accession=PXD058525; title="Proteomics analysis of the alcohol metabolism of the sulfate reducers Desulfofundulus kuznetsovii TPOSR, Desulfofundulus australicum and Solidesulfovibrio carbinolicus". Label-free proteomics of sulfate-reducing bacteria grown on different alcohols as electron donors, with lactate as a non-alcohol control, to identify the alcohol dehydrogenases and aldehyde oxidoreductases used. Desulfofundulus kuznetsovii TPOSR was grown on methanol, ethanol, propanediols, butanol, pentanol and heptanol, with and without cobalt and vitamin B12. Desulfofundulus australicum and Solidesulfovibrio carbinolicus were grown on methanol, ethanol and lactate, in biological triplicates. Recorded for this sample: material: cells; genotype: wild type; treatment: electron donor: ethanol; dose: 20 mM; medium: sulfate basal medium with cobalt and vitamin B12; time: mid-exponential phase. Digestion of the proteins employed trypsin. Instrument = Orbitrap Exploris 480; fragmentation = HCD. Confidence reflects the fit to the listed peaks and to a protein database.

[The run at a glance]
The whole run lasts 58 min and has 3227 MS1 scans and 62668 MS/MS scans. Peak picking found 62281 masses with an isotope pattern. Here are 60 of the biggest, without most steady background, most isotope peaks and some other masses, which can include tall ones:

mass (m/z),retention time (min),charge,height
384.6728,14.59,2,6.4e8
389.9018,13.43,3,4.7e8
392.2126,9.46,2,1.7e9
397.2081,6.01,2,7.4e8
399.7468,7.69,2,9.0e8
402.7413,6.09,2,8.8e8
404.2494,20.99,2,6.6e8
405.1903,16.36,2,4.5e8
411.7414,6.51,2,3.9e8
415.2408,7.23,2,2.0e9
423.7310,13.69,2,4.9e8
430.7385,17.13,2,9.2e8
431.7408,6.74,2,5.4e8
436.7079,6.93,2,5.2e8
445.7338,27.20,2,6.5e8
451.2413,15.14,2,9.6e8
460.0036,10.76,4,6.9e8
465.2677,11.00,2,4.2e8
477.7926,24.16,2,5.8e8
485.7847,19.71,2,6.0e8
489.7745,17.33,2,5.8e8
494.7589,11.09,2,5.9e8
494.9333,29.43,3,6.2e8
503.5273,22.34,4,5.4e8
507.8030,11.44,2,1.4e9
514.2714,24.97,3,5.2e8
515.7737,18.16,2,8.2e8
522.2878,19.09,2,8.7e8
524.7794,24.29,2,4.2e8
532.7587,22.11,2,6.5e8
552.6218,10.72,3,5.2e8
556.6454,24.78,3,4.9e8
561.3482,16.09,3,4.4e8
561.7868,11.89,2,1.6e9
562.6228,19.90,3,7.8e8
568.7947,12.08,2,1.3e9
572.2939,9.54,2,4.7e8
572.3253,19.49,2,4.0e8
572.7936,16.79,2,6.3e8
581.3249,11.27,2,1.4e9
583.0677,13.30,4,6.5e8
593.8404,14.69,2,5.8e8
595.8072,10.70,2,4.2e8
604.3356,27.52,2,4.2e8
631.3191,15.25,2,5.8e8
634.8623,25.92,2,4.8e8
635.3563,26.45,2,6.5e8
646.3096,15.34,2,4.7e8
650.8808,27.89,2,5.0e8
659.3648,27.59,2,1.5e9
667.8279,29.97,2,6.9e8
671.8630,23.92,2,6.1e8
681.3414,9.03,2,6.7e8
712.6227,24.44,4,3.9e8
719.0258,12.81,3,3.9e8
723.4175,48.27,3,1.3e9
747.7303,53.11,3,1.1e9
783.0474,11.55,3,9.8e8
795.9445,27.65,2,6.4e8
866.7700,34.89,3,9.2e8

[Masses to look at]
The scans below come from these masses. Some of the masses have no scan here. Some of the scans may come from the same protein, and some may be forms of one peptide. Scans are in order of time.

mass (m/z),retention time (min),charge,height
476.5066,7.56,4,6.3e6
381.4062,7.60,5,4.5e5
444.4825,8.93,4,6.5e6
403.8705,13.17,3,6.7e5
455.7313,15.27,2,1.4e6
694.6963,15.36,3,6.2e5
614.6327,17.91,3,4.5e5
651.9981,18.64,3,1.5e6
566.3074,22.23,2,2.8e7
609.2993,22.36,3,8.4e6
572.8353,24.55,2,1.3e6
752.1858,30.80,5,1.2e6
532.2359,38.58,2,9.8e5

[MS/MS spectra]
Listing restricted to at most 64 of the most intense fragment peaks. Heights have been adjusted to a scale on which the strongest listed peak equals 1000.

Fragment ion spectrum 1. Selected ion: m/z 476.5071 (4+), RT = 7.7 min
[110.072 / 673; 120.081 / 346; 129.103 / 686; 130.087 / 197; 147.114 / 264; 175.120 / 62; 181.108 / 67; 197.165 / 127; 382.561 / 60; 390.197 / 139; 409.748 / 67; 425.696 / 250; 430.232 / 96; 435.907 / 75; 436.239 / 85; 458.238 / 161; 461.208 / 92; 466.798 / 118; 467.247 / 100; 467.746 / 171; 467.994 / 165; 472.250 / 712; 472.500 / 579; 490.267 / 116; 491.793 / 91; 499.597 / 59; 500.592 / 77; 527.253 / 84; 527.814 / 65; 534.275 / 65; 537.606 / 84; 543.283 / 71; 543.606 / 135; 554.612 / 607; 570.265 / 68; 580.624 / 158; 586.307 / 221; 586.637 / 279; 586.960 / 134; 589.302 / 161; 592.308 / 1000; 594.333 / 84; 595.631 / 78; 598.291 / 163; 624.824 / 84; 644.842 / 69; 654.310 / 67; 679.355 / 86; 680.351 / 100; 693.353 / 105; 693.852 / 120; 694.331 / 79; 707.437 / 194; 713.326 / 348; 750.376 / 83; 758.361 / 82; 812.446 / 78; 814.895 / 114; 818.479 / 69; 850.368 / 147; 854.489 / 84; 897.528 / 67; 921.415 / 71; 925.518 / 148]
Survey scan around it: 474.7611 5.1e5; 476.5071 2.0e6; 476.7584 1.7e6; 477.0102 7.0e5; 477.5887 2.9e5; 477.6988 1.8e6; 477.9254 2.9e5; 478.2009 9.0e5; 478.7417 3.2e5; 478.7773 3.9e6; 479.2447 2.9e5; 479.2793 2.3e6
Proposed peptide: KLTRPPAAFAHDAHNEK
P(correct): 99%
Source protein: Cytochrome C (C3Y92_01885, A0A4P6HLV9, Solidesulfovibrio carbinolicus)
Interpreted peaks: y(16)^3 = 592.308; prec-NH3^4 = 472.250; y(1)-H2O = 129.103; H immonium = 110.072; y(15)^3 = 554.612; prec-NH3^4 iso1 = 472.500; y(6) = 713.326; F immonium = 120.081; b(16)^3 iso1 = 586.637; y(1) = 147.114; y(7)^2 = 425.696; b(16)^3 = 586.307; y(1)-NH3 = 130.087; y(5) = 598.291; int PAAFA = 458.238; y(7) = 850.368; y(3) = 390.197; b(13)-NH3^2 = 680.351; y(8)^2 = 461.208; b(9)^2 = 491.793; b(12)^3 iso1 = 436.239; y(4) = 527.253; y(13)-NH3^2 = 694.331; b(12)^3 = 435.907; y(8) = 921.415; b(15)^3 = 543.283; b(8)-NH3 = 818.479; b(12)-NH3^2 = 644.842; y(10)^2 = 570.265; b(8)-NH3^2 = 409.748; y(12)^2 = 654.310

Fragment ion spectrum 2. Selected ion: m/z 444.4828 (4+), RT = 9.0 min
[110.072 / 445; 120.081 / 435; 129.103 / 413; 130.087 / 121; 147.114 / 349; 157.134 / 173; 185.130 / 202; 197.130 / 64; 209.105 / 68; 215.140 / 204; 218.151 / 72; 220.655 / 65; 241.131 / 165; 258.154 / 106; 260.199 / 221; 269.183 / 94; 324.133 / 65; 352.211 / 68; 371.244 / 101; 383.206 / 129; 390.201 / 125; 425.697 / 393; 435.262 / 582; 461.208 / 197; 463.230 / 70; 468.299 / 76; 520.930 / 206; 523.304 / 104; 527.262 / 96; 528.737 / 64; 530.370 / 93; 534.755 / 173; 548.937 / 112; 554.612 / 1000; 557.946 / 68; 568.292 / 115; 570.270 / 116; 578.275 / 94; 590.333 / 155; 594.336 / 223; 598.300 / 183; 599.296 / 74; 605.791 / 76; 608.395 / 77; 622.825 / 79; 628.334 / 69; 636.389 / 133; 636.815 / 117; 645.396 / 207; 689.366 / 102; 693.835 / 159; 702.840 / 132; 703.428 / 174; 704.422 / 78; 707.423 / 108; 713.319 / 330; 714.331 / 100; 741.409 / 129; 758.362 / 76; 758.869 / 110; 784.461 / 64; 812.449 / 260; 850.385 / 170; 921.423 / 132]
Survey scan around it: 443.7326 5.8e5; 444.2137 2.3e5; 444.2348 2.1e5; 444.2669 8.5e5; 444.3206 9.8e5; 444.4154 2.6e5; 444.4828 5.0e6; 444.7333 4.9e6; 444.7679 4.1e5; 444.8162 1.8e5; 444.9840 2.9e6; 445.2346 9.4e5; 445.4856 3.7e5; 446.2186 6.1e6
Compared with scan 1, this peptide measures about 128.10 Da lighter. The peaks in common include that scan's y(5), y(6), y(7), y(7)^2, y(8), y(8)^2, y(10)^2 and y(15)^3.
Proposed peptide: LTRPPAAFAHDAHNEK
P(correct): 99%
Source protein: Cytochrome C (C3Y92_01885, A0A4P6HLV9, Solidesulfovibrio carbinolicus)
Interpreted peaks: y(15)^3 = 554.612; H immonium = 110.072; F immonium = 120.081; y(1)-H2O = 129.103; y(7)^2 = 425.697; y(1) = 147.114; y(6) = 713.319; y(14)^3 = 520.930; b(2) = 215.140; y(8)^2 = 461.208; y(5) = 598.300; y(9)^2 = 534.755; y(7) = 850.385; y(13)-H2O^2 = 693.835; b(6) = 636.389; y(8) = 921.423; y(13)^2 = 702.840; y(3) = 390.201; y(1)-NH3 = 130.087; y(10)^2 = 570.270; b(7) = 707.423; b(3) = 371.244; y(4) = 527.262; a(6) = 608.395; y(11)^2 = 605.791; b(4) = 468.299; int AH = 209.105; int AHD = 324.133; b(2)-H2O = 197.130

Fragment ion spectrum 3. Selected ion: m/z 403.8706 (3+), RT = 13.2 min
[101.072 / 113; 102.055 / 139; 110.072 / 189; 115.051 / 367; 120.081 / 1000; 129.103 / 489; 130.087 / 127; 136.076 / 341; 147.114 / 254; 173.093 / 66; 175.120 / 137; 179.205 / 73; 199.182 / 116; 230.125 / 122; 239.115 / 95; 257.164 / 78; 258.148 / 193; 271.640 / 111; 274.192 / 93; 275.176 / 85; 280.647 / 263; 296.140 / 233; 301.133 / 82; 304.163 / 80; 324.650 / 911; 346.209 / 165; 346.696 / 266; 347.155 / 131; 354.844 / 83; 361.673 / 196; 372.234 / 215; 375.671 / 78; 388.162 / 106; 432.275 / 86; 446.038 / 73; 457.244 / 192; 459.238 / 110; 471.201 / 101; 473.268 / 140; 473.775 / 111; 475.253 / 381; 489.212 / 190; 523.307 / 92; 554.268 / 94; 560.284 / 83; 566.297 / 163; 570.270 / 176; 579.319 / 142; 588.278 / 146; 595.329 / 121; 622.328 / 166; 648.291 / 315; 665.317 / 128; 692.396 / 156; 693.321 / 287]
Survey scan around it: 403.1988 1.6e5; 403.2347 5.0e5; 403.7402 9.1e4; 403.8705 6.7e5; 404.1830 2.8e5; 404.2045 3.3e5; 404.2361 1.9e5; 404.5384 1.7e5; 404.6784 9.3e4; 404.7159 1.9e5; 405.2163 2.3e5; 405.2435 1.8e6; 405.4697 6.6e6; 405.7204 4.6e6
Proposed peptide: SYHTVFEAQK
P(correct): 99%
Source protein: Uncharacterized protein (C3Y92_04985, A0A4P6HL48, Solidesulfovibrio carbinolicus)
Interpreted peaks: F immonium = 120.081; y(1)-H2O = 129.103; y(4) = 475.253; Y immonium = 136.076; y(1) = 147.114; y(2)-NH3 = 258.148; y(4)-H2O = 457.244; b(4) = 489.212; H immonium = 110.072; b(5)-H2O = 570.270; y(5) = 622.328; y(3) = 346.209; b(5) = 588.278; E immonium = 102.055; y(1)-NH3 = 130.087; Q immonium = 101.072; b(3) = 388.162; b(4)-H2O = 471.201; y(2) = 275.176; a(5) = 560.284; y(2)-H2O = 257.164

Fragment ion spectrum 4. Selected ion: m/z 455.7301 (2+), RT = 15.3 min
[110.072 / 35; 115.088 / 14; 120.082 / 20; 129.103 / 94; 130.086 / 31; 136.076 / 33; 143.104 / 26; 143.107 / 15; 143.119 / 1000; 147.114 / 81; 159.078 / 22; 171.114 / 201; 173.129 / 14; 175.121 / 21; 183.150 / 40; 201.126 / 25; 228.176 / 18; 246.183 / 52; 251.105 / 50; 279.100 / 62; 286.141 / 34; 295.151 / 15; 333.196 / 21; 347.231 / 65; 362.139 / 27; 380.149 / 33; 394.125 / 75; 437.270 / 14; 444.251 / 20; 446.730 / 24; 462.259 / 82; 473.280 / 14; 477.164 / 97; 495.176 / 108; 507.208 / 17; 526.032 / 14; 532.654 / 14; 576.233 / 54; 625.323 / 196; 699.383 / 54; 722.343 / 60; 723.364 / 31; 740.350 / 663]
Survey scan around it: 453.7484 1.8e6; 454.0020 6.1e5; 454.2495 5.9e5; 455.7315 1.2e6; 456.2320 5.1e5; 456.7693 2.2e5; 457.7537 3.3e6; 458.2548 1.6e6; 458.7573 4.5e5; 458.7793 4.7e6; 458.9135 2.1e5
Proposed peptide: GLDYDTVK
P(correct): 90%
Source protein: 4-hydroxy-tetrahydrodipicolinate reductase (dapB, A0A4P6HK22, Solidesulfovibrio carbinolicus)
Interpreted peaks: a(2) = 143.119; y(6) = 740.350; b(2) = 171.114; y(5) = 625.323; int DYDT = 495.176; y(1)-H2O = 129.103; y(4) = 462.259; y(1) = 147.114; int DYD = 394.125; y(3) = 347.231; int DY = 279.100; y(6)-H2O = 722.343; y(2) = 246.183; int DY-CO = 251.105; b(3) = 286.141; int YDT = 380.149; Y immonium = 136.076; y(1)-NH3 = 130.086; int YDT-H2O = 362.139; int TV = 201.126; prec-H2O^2 = 446.730; y(4)-H2O = 444.251; int LDYD = 507.208; int TV-CO = 173.129

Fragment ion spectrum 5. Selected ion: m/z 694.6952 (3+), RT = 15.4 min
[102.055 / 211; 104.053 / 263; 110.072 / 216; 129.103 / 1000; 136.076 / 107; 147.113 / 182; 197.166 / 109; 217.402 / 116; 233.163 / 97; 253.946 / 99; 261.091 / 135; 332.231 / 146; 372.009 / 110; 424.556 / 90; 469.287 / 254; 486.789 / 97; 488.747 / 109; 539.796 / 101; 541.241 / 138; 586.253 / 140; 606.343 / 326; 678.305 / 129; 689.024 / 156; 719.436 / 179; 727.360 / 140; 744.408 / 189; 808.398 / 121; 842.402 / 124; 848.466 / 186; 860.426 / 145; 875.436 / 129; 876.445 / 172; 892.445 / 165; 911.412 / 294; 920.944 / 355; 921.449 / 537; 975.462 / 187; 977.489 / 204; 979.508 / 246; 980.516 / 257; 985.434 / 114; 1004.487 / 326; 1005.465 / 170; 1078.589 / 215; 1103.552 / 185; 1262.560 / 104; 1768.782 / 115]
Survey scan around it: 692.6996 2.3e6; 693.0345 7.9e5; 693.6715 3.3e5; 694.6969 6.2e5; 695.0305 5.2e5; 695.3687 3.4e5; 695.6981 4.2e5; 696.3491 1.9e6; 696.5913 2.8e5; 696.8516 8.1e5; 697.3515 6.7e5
Proposed peptide: KLGPAYNMEVMEIHHGKK
P(correct): 99%
Source protein: 4-hydroxy-tetrahydrodipicolinate reductase (dapB, A0A4P6HK22, Solidesulfovibrio carbinolicus)
Interpreted peaks: y(1)-H2O = 129.103; y(16)^2 iso1 = 921.449; y(16)^2 = 920.944; b(9) = 1004.487; y(5) = 606.343; M immonium = 104.053; y(8) iso1 = 980.516; y(4) = 469.287; y(8) = 979.508; H immonium = 110.072; y(9) = 1078.589; E immonium = 102.055; y(17)^2 = 977.489; b(7) = 744.408; y(7) = 848.466; b(10) = 1103.552; y(1) = 147.113; y(6) = 719.436; y(15)^2 = 892.445; prec-NH3^3 = 689.024; y(3) = 332.231; int ME = 261.091; b(8) = 875.436; y(13)^2 = 808.398; Y immonium = 136.076; y(9)^2 = 539.796

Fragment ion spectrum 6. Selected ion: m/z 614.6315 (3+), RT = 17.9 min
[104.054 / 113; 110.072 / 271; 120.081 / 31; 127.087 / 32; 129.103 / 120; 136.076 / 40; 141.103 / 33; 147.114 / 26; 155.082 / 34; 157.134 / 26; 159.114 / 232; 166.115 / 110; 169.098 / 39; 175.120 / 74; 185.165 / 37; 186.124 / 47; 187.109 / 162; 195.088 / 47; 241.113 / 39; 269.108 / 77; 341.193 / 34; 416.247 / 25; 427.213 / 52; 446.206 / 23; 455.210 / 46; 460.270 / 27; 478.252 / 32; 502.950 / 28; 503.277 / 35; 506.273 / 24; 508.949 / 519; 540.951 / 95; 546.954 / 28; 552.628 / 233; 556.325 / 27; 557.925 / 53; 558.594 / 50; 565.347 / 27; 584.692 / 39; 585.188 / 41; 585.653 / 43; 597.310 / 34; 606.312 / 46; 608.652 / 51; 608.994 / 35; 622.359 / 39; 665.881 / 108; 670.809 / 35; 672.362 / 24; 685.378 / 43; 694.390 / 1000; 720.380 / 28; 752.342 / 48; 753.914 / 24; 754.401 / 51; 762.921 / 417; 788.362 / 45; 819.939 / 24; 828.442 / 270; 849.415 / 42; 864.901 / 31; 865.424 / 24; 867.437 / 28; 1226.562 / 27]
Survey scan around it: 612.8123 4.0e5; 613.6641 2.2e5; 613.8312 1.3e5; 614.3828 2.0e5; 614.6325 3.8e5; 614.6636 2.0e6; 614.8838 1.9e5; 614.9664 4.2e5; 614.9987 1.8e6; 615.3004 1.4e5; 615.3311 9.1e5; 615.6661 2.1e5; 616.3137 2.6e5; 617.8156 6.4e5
Proposed peptide: LGPAYNMEVM[+15.9949]EIHHGK
P(correct): 70%
Other contenders: LGPAYNM[+15.9949]EVMEIHHGK [25%]
Source protein: 4-hydroxy-tetrahydrodipicolinate reductase (dapB, A0A4P6HK22, Solidesulfovibrio carbinolicus)
Interpreted peaks, assuming the first: H immonium = 110.072; y(2)-NH3 = 187.109; y(1)-H2O = 129.103; M immonium = 104.054; y(14)^3 = 557.925; y(12)^2 = 752.342; y(2)-H2O = 186.124; y(7)-H2O = 849.415; Y immonium = 136.076; y(11)^2 = 670.809; y(3) = 341.193; y(4) = 478.252; y(15)^2 = 864.901; y(6) = 720.380; y(10) = 1226.562; y(1) = 147.114

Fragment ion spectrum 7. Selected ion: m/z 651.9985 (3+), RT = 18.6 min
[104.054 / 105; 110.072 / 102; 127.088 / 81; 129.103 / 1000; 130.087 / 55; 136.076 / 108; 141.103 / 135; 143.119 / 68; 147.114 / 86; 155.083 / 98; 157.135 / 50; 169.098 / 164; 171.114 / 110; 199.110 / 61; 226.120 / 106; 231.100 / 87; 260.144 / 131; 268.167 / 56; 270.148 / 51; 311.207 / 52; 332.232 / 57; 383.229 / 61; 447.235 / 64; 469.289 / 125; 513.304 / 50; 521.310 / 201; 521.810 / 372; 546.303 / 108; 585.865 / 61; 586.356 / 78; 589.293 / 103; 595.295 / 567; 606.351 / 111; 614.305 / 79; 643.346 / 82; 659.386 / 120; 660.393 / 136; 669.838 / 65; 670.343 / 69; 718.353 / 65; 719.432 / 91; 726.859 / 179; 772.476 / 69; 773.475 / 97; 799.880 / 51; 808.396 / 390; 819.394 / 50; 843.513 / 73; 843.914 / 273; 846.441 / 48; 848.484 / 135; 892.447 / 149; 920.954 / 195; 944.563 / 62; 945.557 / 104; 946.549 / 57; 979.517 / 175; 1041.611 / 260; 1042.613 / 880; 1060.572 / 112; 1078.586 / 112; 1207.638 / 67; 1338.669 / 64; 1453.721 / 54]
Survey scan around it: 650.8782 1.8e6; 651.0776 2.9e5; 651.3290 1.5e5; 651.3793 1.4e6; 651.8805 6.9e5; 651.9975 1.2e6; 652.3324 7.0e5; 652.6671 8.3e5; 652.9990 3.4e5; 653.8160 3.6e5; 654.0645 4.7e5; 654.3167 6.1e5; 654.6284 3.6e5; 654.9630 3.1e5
Against scan 5, this peptide measures about 128.09 Da lighter. The peaks in common include scan 5's y(5), y(6), y(7), y(8), y(9), y(13)^2, y(15)^2 and y(16)^2.
Proposed peptide: LGPAYNMEVMEIHHGKK
P(correct): 99%
Source protein: 4-hydroxy-tetrahydrodipicolinate reductase (dapB, A0A4P6HK22, Solidesulfovibrio carbinolicus)
Interpreted peaks: y(1)-H2O = 129.103; y(15)^3 = 595.295; y(13)^2 = 808.396; y(14)^2 = 843.914; y(16)^2 = 920.954; y(12)^2 = 726.859; y(8) = 979.517; y(15)^2 = 892.447; y(7) = 848.484; y(4) = 469.289; y(9) = 1078.586; y(9)-H2O = 1060.572; y(5) = 606.351; b(2) = 171.114; Y immonium = 136.076; int GPA = 226.120; M immonium = 104.054; H immonium = 110.072; y(6) = 719.432; y(1) = 147.114; y(16)^3 = 614.305; y(11)^2 iso1 = 670.343; a(2) = 143.119; y(10) = 1207.638; y(12)-NH3^2 = 718.353; y(11)^2 = 669.838; y(11) = 1338.669; y(3) = 332.232; b(3) = 268.167; y(1)-NH3 = 130.087; y(13)-NH3^2 = 799.880
Likely interfering peptide: MKPTALLVNTGR (2+, m/z 650.88): b(2) = 260.144; y(4) = 447.235; y(5) = 546.303; y(6) = 659.386; y(7) = 772.476; y(8) = 843.513; y(9) = 944.563; y(10) = 1041.611

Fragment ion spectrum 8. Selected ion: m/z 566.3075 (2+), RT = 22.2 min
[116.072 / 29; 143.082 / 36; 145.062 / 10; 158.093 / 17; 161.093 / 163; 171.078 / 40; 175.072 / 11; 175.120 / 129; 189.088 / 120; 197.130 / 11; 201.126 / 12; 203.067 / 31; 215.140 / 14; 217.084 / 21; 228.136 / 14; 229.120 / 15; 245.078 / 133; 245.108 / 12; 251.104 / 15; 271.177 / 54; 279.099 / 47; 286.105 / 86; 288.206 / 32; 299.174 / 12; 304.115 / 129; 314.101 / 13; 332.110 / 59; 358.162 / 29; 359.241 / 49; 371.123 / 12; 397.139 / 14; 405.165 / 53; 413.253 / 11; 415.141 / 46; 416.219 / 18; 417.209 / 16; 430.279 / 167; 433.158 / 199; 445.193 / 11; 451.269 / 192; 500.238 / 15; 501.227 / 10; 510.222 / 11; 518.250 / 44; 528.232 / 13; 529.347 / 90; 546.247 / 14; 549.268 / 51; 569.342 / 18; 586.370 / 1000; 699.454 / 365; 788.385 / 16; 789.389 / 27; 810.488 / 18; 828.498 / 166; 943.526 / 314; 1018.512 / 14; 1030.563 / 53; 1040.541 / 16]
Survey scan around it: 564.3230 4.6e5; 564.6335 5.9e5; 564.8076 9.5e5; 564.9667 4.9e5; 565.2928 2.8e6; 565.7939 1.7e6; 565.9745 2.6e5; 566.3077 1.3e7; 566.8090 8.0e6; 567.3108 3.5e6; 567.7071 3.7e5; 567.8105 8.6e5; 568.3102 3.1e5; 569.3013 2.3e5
Proposed peptide: TSDEIGVAALR
P(correct): 99%
Source protein: 4-hydroxy-tetrahydrodipicolinate reductase (dapB, A0A4P6HK22, Solidesulfovibrio carbinolicus)
Interpreted peaks: y(6) = 586.370; y(7) = 699.454; y(9) = 943.526; b(4) = 433.158; y(4) = 430.279; y(8) = 828.498; a(2) = 161.093; int DE = 245.078; b(3) = 304.115; y(1) = 175.120; b(2) = 189.088; y(5) = 529.347; b(3)-H2O = 286.105; int SDE = 332.110; y(2)-NH3 = 271.177; a(4) = 405.165; y(10) = 1030.563; y(3) = 359.241; a(5) = 518.250; b(2)-H2O = 171.078; int AA = 143.082; y(2) = 288.206; int SD = 203.067; int DEI = 358.162; int DE-CO = 217.084; y(6)-NH3 = 569.342; y(8)-H2O = 810.488; y(1)-NH3 = 158.093; b(5) = 546.247; int GVA = 228.136; int SDE-H2O = 314.101; b(5)-H2O = 528.232; int GVAA = 299.174; int SDEI = 445.193; y(4)-NH3 = 413.253; int SD-CO = 175.072

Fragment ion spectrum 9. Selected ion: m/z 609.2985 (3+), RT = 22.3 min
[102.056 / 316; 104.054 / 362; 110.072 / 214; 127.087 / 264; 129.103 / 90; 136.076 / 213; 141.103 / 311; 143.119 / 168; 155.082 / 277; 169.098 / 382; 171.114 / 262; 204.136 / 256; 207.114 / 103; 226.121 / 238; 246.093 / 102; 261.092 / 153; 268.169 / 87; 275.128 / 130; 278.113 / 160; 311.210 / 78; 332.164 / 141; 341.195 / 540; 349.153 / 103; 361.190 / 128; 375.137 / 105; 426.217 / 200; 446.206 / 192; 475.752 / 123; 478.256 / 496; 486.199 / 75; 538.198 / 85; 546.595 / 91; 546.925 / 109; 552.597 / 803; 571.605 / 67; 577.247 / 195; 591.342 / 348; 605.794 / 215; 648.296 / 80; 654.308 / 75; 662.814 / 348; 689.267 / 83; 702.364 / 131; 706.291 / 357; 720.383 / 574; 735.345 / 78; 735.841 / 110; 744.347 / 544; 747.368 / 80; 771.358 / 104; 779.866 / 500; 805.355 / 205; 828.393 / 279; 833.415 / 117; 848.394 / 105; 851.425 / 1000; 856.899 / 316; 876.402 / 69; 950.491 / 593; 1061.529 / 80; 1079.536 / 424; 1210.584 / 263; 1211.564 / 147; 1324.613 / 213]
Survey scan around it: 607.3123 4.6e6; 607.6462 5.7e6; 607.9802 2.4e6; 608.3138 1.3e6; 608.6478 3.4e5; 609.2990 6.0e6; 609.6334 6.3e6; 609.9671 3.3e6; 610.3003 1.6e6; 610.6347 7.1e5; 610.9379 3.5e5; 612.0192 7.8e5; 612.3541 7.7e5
Relative to scan 7, this peptide measures about 128.10 Da lighter. Recurring here: that scan's b(2) and b(3). Moved by the same mass: scan 7's y(3) to 204.136 (y(2) here), y(4) to 341.195 (y(3) here), y(5) to 478.256 (y(4) here), y(6) to 591.342 (y(5) here), y(7) to 720.383 (y(6) here).
Proposed peptide: LGPAYNMEVMEIHHGK
P(correct): 99%
Source protein: 4-hydroxy-tetrahydrodipicolinate reductase (dapB, A0A4P6HK22, Solidesulfovibrio carbinolicus)
Interpreted peaks: y(7) = 851.425; y(14)^3 = 552.597; y(8) = 950.491; y(6) = 720.383; y(12)^2 = 744.347; y(3) = 341.195; y(13)^2 = 779.866; y(4) = 478.256; y(9) = 1079.536; int PA = 169.098; M immonium = 104.054; int PAYNME = 706.291; y(5) = 591.342; y(11)^2 = 662.814; y(15)^2 = 856.899; E immonium = 102.056; int PA-CO = 141.103; y(14)^2 = 828.393; int GP = 155.082; int GP-CO = 127.087; y(10) = 1210.584; b(2) = 171.114; y(2) = 204.136; int GPA = 226.121; y(10)^2 = 605.794; H immonium = 110.072; y(11) = 1324.613; Y immonium = 136.076; y(7)^2 = 426.217; int PAYNM = 577.247; int PAYN = 446.206; a(2) = 143.119; int YN = 278.113; int ME = 261.092; int PAY = 332.164; int HH = 275.128; y(8)^2 = 475.752; y(7)-H2O = 833.415; y(12)-NH3^2 = 735.841; y(15)-NH3^2 = 848.394; int NME = 375.137; y(13)-NH3^2 = 771.358; int AYN = 349.153; int NM = 246.093; y(1)-H2O = 129.103; b(3) = 268.169; int YNME = 538.198; y(9)-H2O = 1061.529; y(12)-H2O^2 = 735.345; y(11)-NH3^2 = 654.308; b(8) = 876.402; y(15)^3 = 571.605

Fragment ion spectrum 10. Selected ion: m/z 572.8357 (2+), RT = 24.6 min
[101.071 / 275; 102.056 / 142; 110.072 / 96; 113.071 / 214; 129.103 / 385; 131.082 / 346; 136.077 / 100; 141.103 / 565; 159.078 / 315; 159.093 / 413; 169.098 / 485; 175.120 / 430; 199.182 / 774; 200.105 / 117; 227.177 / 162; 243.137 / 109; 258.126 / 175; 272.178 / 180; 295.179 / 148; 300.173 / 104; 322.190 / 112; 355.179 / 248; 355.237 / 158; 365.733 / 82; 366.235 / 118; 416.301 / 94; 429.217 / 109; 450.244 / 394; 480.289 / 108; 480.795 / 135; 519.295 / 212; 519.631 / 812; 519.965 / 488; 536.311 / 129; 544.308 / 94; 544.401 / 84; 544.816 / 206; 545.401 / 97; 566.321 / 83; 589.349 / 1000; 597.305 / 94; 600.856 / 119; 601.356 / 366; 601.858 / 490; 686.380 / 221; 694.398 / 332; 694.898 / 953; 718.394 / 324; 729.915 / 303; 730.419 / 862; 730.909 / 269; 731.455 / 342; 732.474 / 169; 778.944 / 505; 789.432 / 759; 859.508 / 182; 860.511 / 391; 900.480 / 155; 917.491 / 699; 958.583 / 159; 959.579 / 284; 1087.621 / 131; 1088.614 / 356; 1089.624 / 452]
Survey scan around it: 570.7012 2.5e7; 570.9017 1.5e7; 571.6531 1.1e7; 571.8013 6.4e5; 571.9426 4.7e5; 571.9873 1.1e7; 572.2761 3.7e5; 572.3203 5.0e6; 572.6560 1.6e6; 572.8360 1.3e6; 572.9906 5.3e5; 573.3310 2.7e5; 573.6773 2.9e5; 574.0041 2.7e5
Proposed peptide: LIQAEPAVFR via the M+1 peak
P(correct): 99%
Source protein: 4-hydroxy-tetrahydrodipicolinate reductase (dapB, A0A4P6HK22, Solidesulfovibrio carbinolicus)
Interpreted peaks: y(5) = 589.349; a(2) = 199.182; y(7) = 789.432; y(8) = 917.491; y(1) = 175.120; y(8)-H2O^2 = 450.244; y(6) = 718.394; Q immonium = 101.071; b(2) = 227.177; b(3) = 355.237; y(5)^2 = 295.179; E immonium = 102.056; y(2) = 322.190

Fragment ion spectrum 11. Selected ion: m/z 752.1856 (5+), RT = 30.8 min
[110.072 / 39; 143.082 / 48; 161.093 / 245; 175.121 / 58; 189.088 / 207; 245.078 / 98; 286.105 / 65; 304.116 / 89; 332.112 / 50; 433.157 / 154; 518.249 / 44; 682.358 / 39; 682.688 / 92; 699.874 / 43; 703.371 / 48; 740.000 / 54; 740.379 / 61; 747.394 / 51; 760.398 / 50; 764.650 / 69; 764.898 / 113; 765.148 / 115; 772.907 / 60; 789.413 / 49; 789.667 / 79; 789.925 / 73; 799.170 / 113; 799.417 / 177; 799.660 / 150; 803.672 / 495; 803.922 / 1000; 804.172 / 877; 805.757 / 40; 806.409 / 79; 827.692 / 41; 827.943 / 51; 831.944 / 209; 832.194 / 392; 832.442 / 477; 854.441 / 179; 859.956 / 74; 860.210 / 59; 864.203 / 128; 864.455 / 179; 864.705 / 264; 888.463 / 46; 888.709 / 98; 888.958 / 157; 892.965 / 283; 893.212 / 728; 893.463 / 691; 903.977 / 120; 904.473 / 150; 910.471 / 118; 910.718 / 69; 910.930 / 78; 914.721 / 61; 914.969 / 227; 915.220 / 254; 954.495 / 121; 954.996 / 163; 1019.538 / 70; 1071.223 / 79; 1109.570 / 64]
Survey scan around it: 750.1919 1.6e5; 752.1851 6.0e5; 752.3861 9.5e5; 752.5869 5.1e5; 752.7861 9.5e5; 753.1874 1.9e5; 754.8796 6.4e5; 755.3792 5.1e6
Against scan 8, this peptide measures about 2625.29 Da heavier. The peaks in common include scan 8's b(2), b(3), b(4) and y(1).
Proposed peptide: TSDEIGVAALRGGDVVGDHTVYFFGPGERIEVTHR
P(correct): 90%
Source protein: 4-hydroxy-tetrahydrodipicolinate reductase (dapB, A0A4P6HK22, Solidesulfovibrio carbinolicus)
Interpreted peaks: a(2) = 161.093; b(2) = 189.088; y(14)^2 = 854.441; b(17)^2 = 799.417; y(16)^2 iso1 = 954.996; b(4) = 433.157; y(15)^2 iso1 = 904.473; y(16)^2 = 954.495; y(15)^2 = 903.977; y(17)^3 iso1 = 682.688; b(3) = 304.116; y(30)^3 = 1071.223; b(3)-H2O = 286.105; y(13)^2 = 772.907; y(1) = 175.121; y(21)^3 = 805.757; H immonium = 110.072; y(17)^3 = 682.358

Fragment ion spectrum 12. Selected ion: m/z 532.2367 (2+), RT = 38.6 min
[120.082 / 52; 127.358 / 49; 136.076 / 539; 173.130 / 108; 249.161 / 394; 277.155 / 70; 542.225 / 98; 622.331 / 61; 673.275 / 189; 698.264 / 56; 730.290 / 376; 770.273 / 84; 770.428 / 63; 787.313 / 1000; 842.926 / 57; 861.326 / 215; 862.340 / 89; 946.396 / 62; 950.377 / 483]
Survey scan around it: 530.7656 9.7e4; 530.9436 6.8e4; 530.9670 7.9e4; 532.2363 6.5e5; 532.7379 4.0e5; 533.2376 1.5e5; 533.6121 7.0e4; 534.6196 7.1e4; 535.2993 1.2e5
Proposed peptide: LYNMADMLA plus a sodium ion in place of a proton (+21.982 Da), site not determined
P(correct): 90%
Source protein: 4-hydroxy-tetrahydrodipicolinate reductase (dapB, A0A4P6HK22, Solidesulfovibrio carbinolicus)
Interpreted peaks: y(7) = 787.313; Y immonium = 136.076; y(8) = 950.377; a(2) = 249.161; b(6) = 730.290; b(7) = 861.326; y(6) = 673.275; y(5) = 542.225; y(7)-NH3 = 770.273; b(2) = 277.155

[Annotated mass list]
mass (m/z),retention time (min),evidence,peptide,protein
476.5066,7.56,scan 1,KLTRPPAAFAHDAHNEK,Cytochrome C (A0A4P6HLV9)
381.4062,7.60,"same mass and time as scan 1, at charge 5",KLTRPPAAFAHDAHNEK,Cytochrome C (A0A4P6HLV9)
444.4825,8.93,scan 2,LTRPPAAFAHDAHNEK,Cytochrome C (A0A4P6HLV9)
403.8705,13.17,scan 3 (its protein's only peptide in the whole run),SYHTVFEAQK,Uncharacterized protein (A0A4P6HL48) (rests on one peptide)
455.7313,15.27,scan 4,GLDYDTVK,dapB
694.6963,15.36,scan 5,KLGPAYNMEVMEIHHGKK,dapB
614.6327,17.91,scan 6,LGPAYNMEVM[+15.9949]EIHHGK (site uncertain),dapB
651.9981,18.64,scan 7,LGPAYNMEVMEIHHGKK,dapB
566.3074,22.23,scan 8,TSDEIGVAALR,dapB
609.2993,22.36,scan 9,LGPAYNMEVMEIHHGK,dapB
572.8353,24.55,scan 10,LIQAEPAVFR via the M+1 peak,dapB
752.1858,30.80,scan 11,TSDEIGVAALRGGDVVGDHTVYFFGPGERIEVTHR,dapB
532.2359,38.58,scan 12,LYNMADMLA with a sodium ion in place of a proton (+21.982 Da); the site is not settled,dapB

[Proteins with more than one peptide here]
- Scans 1 and 2: 2 peptides of Cytochrome C (C3Y92_01885, A0A4P6HLV9, Solidesulfovibrio carbinolicus). These scans cover residues 40-56 of its 131 residues.
- Scans 4, 5, 6, 7, 8, 9, 10, 11 and 12: 8 peptides of 4-hydroxy-tetrahydrodipicolinate reductase (dapB, A0A4P6HK22, Solidesulfovibrio carbinolicus). These scans cover residues 22-31, 138-155, 175-182, 194-228 and 254-262 of its 262 residues.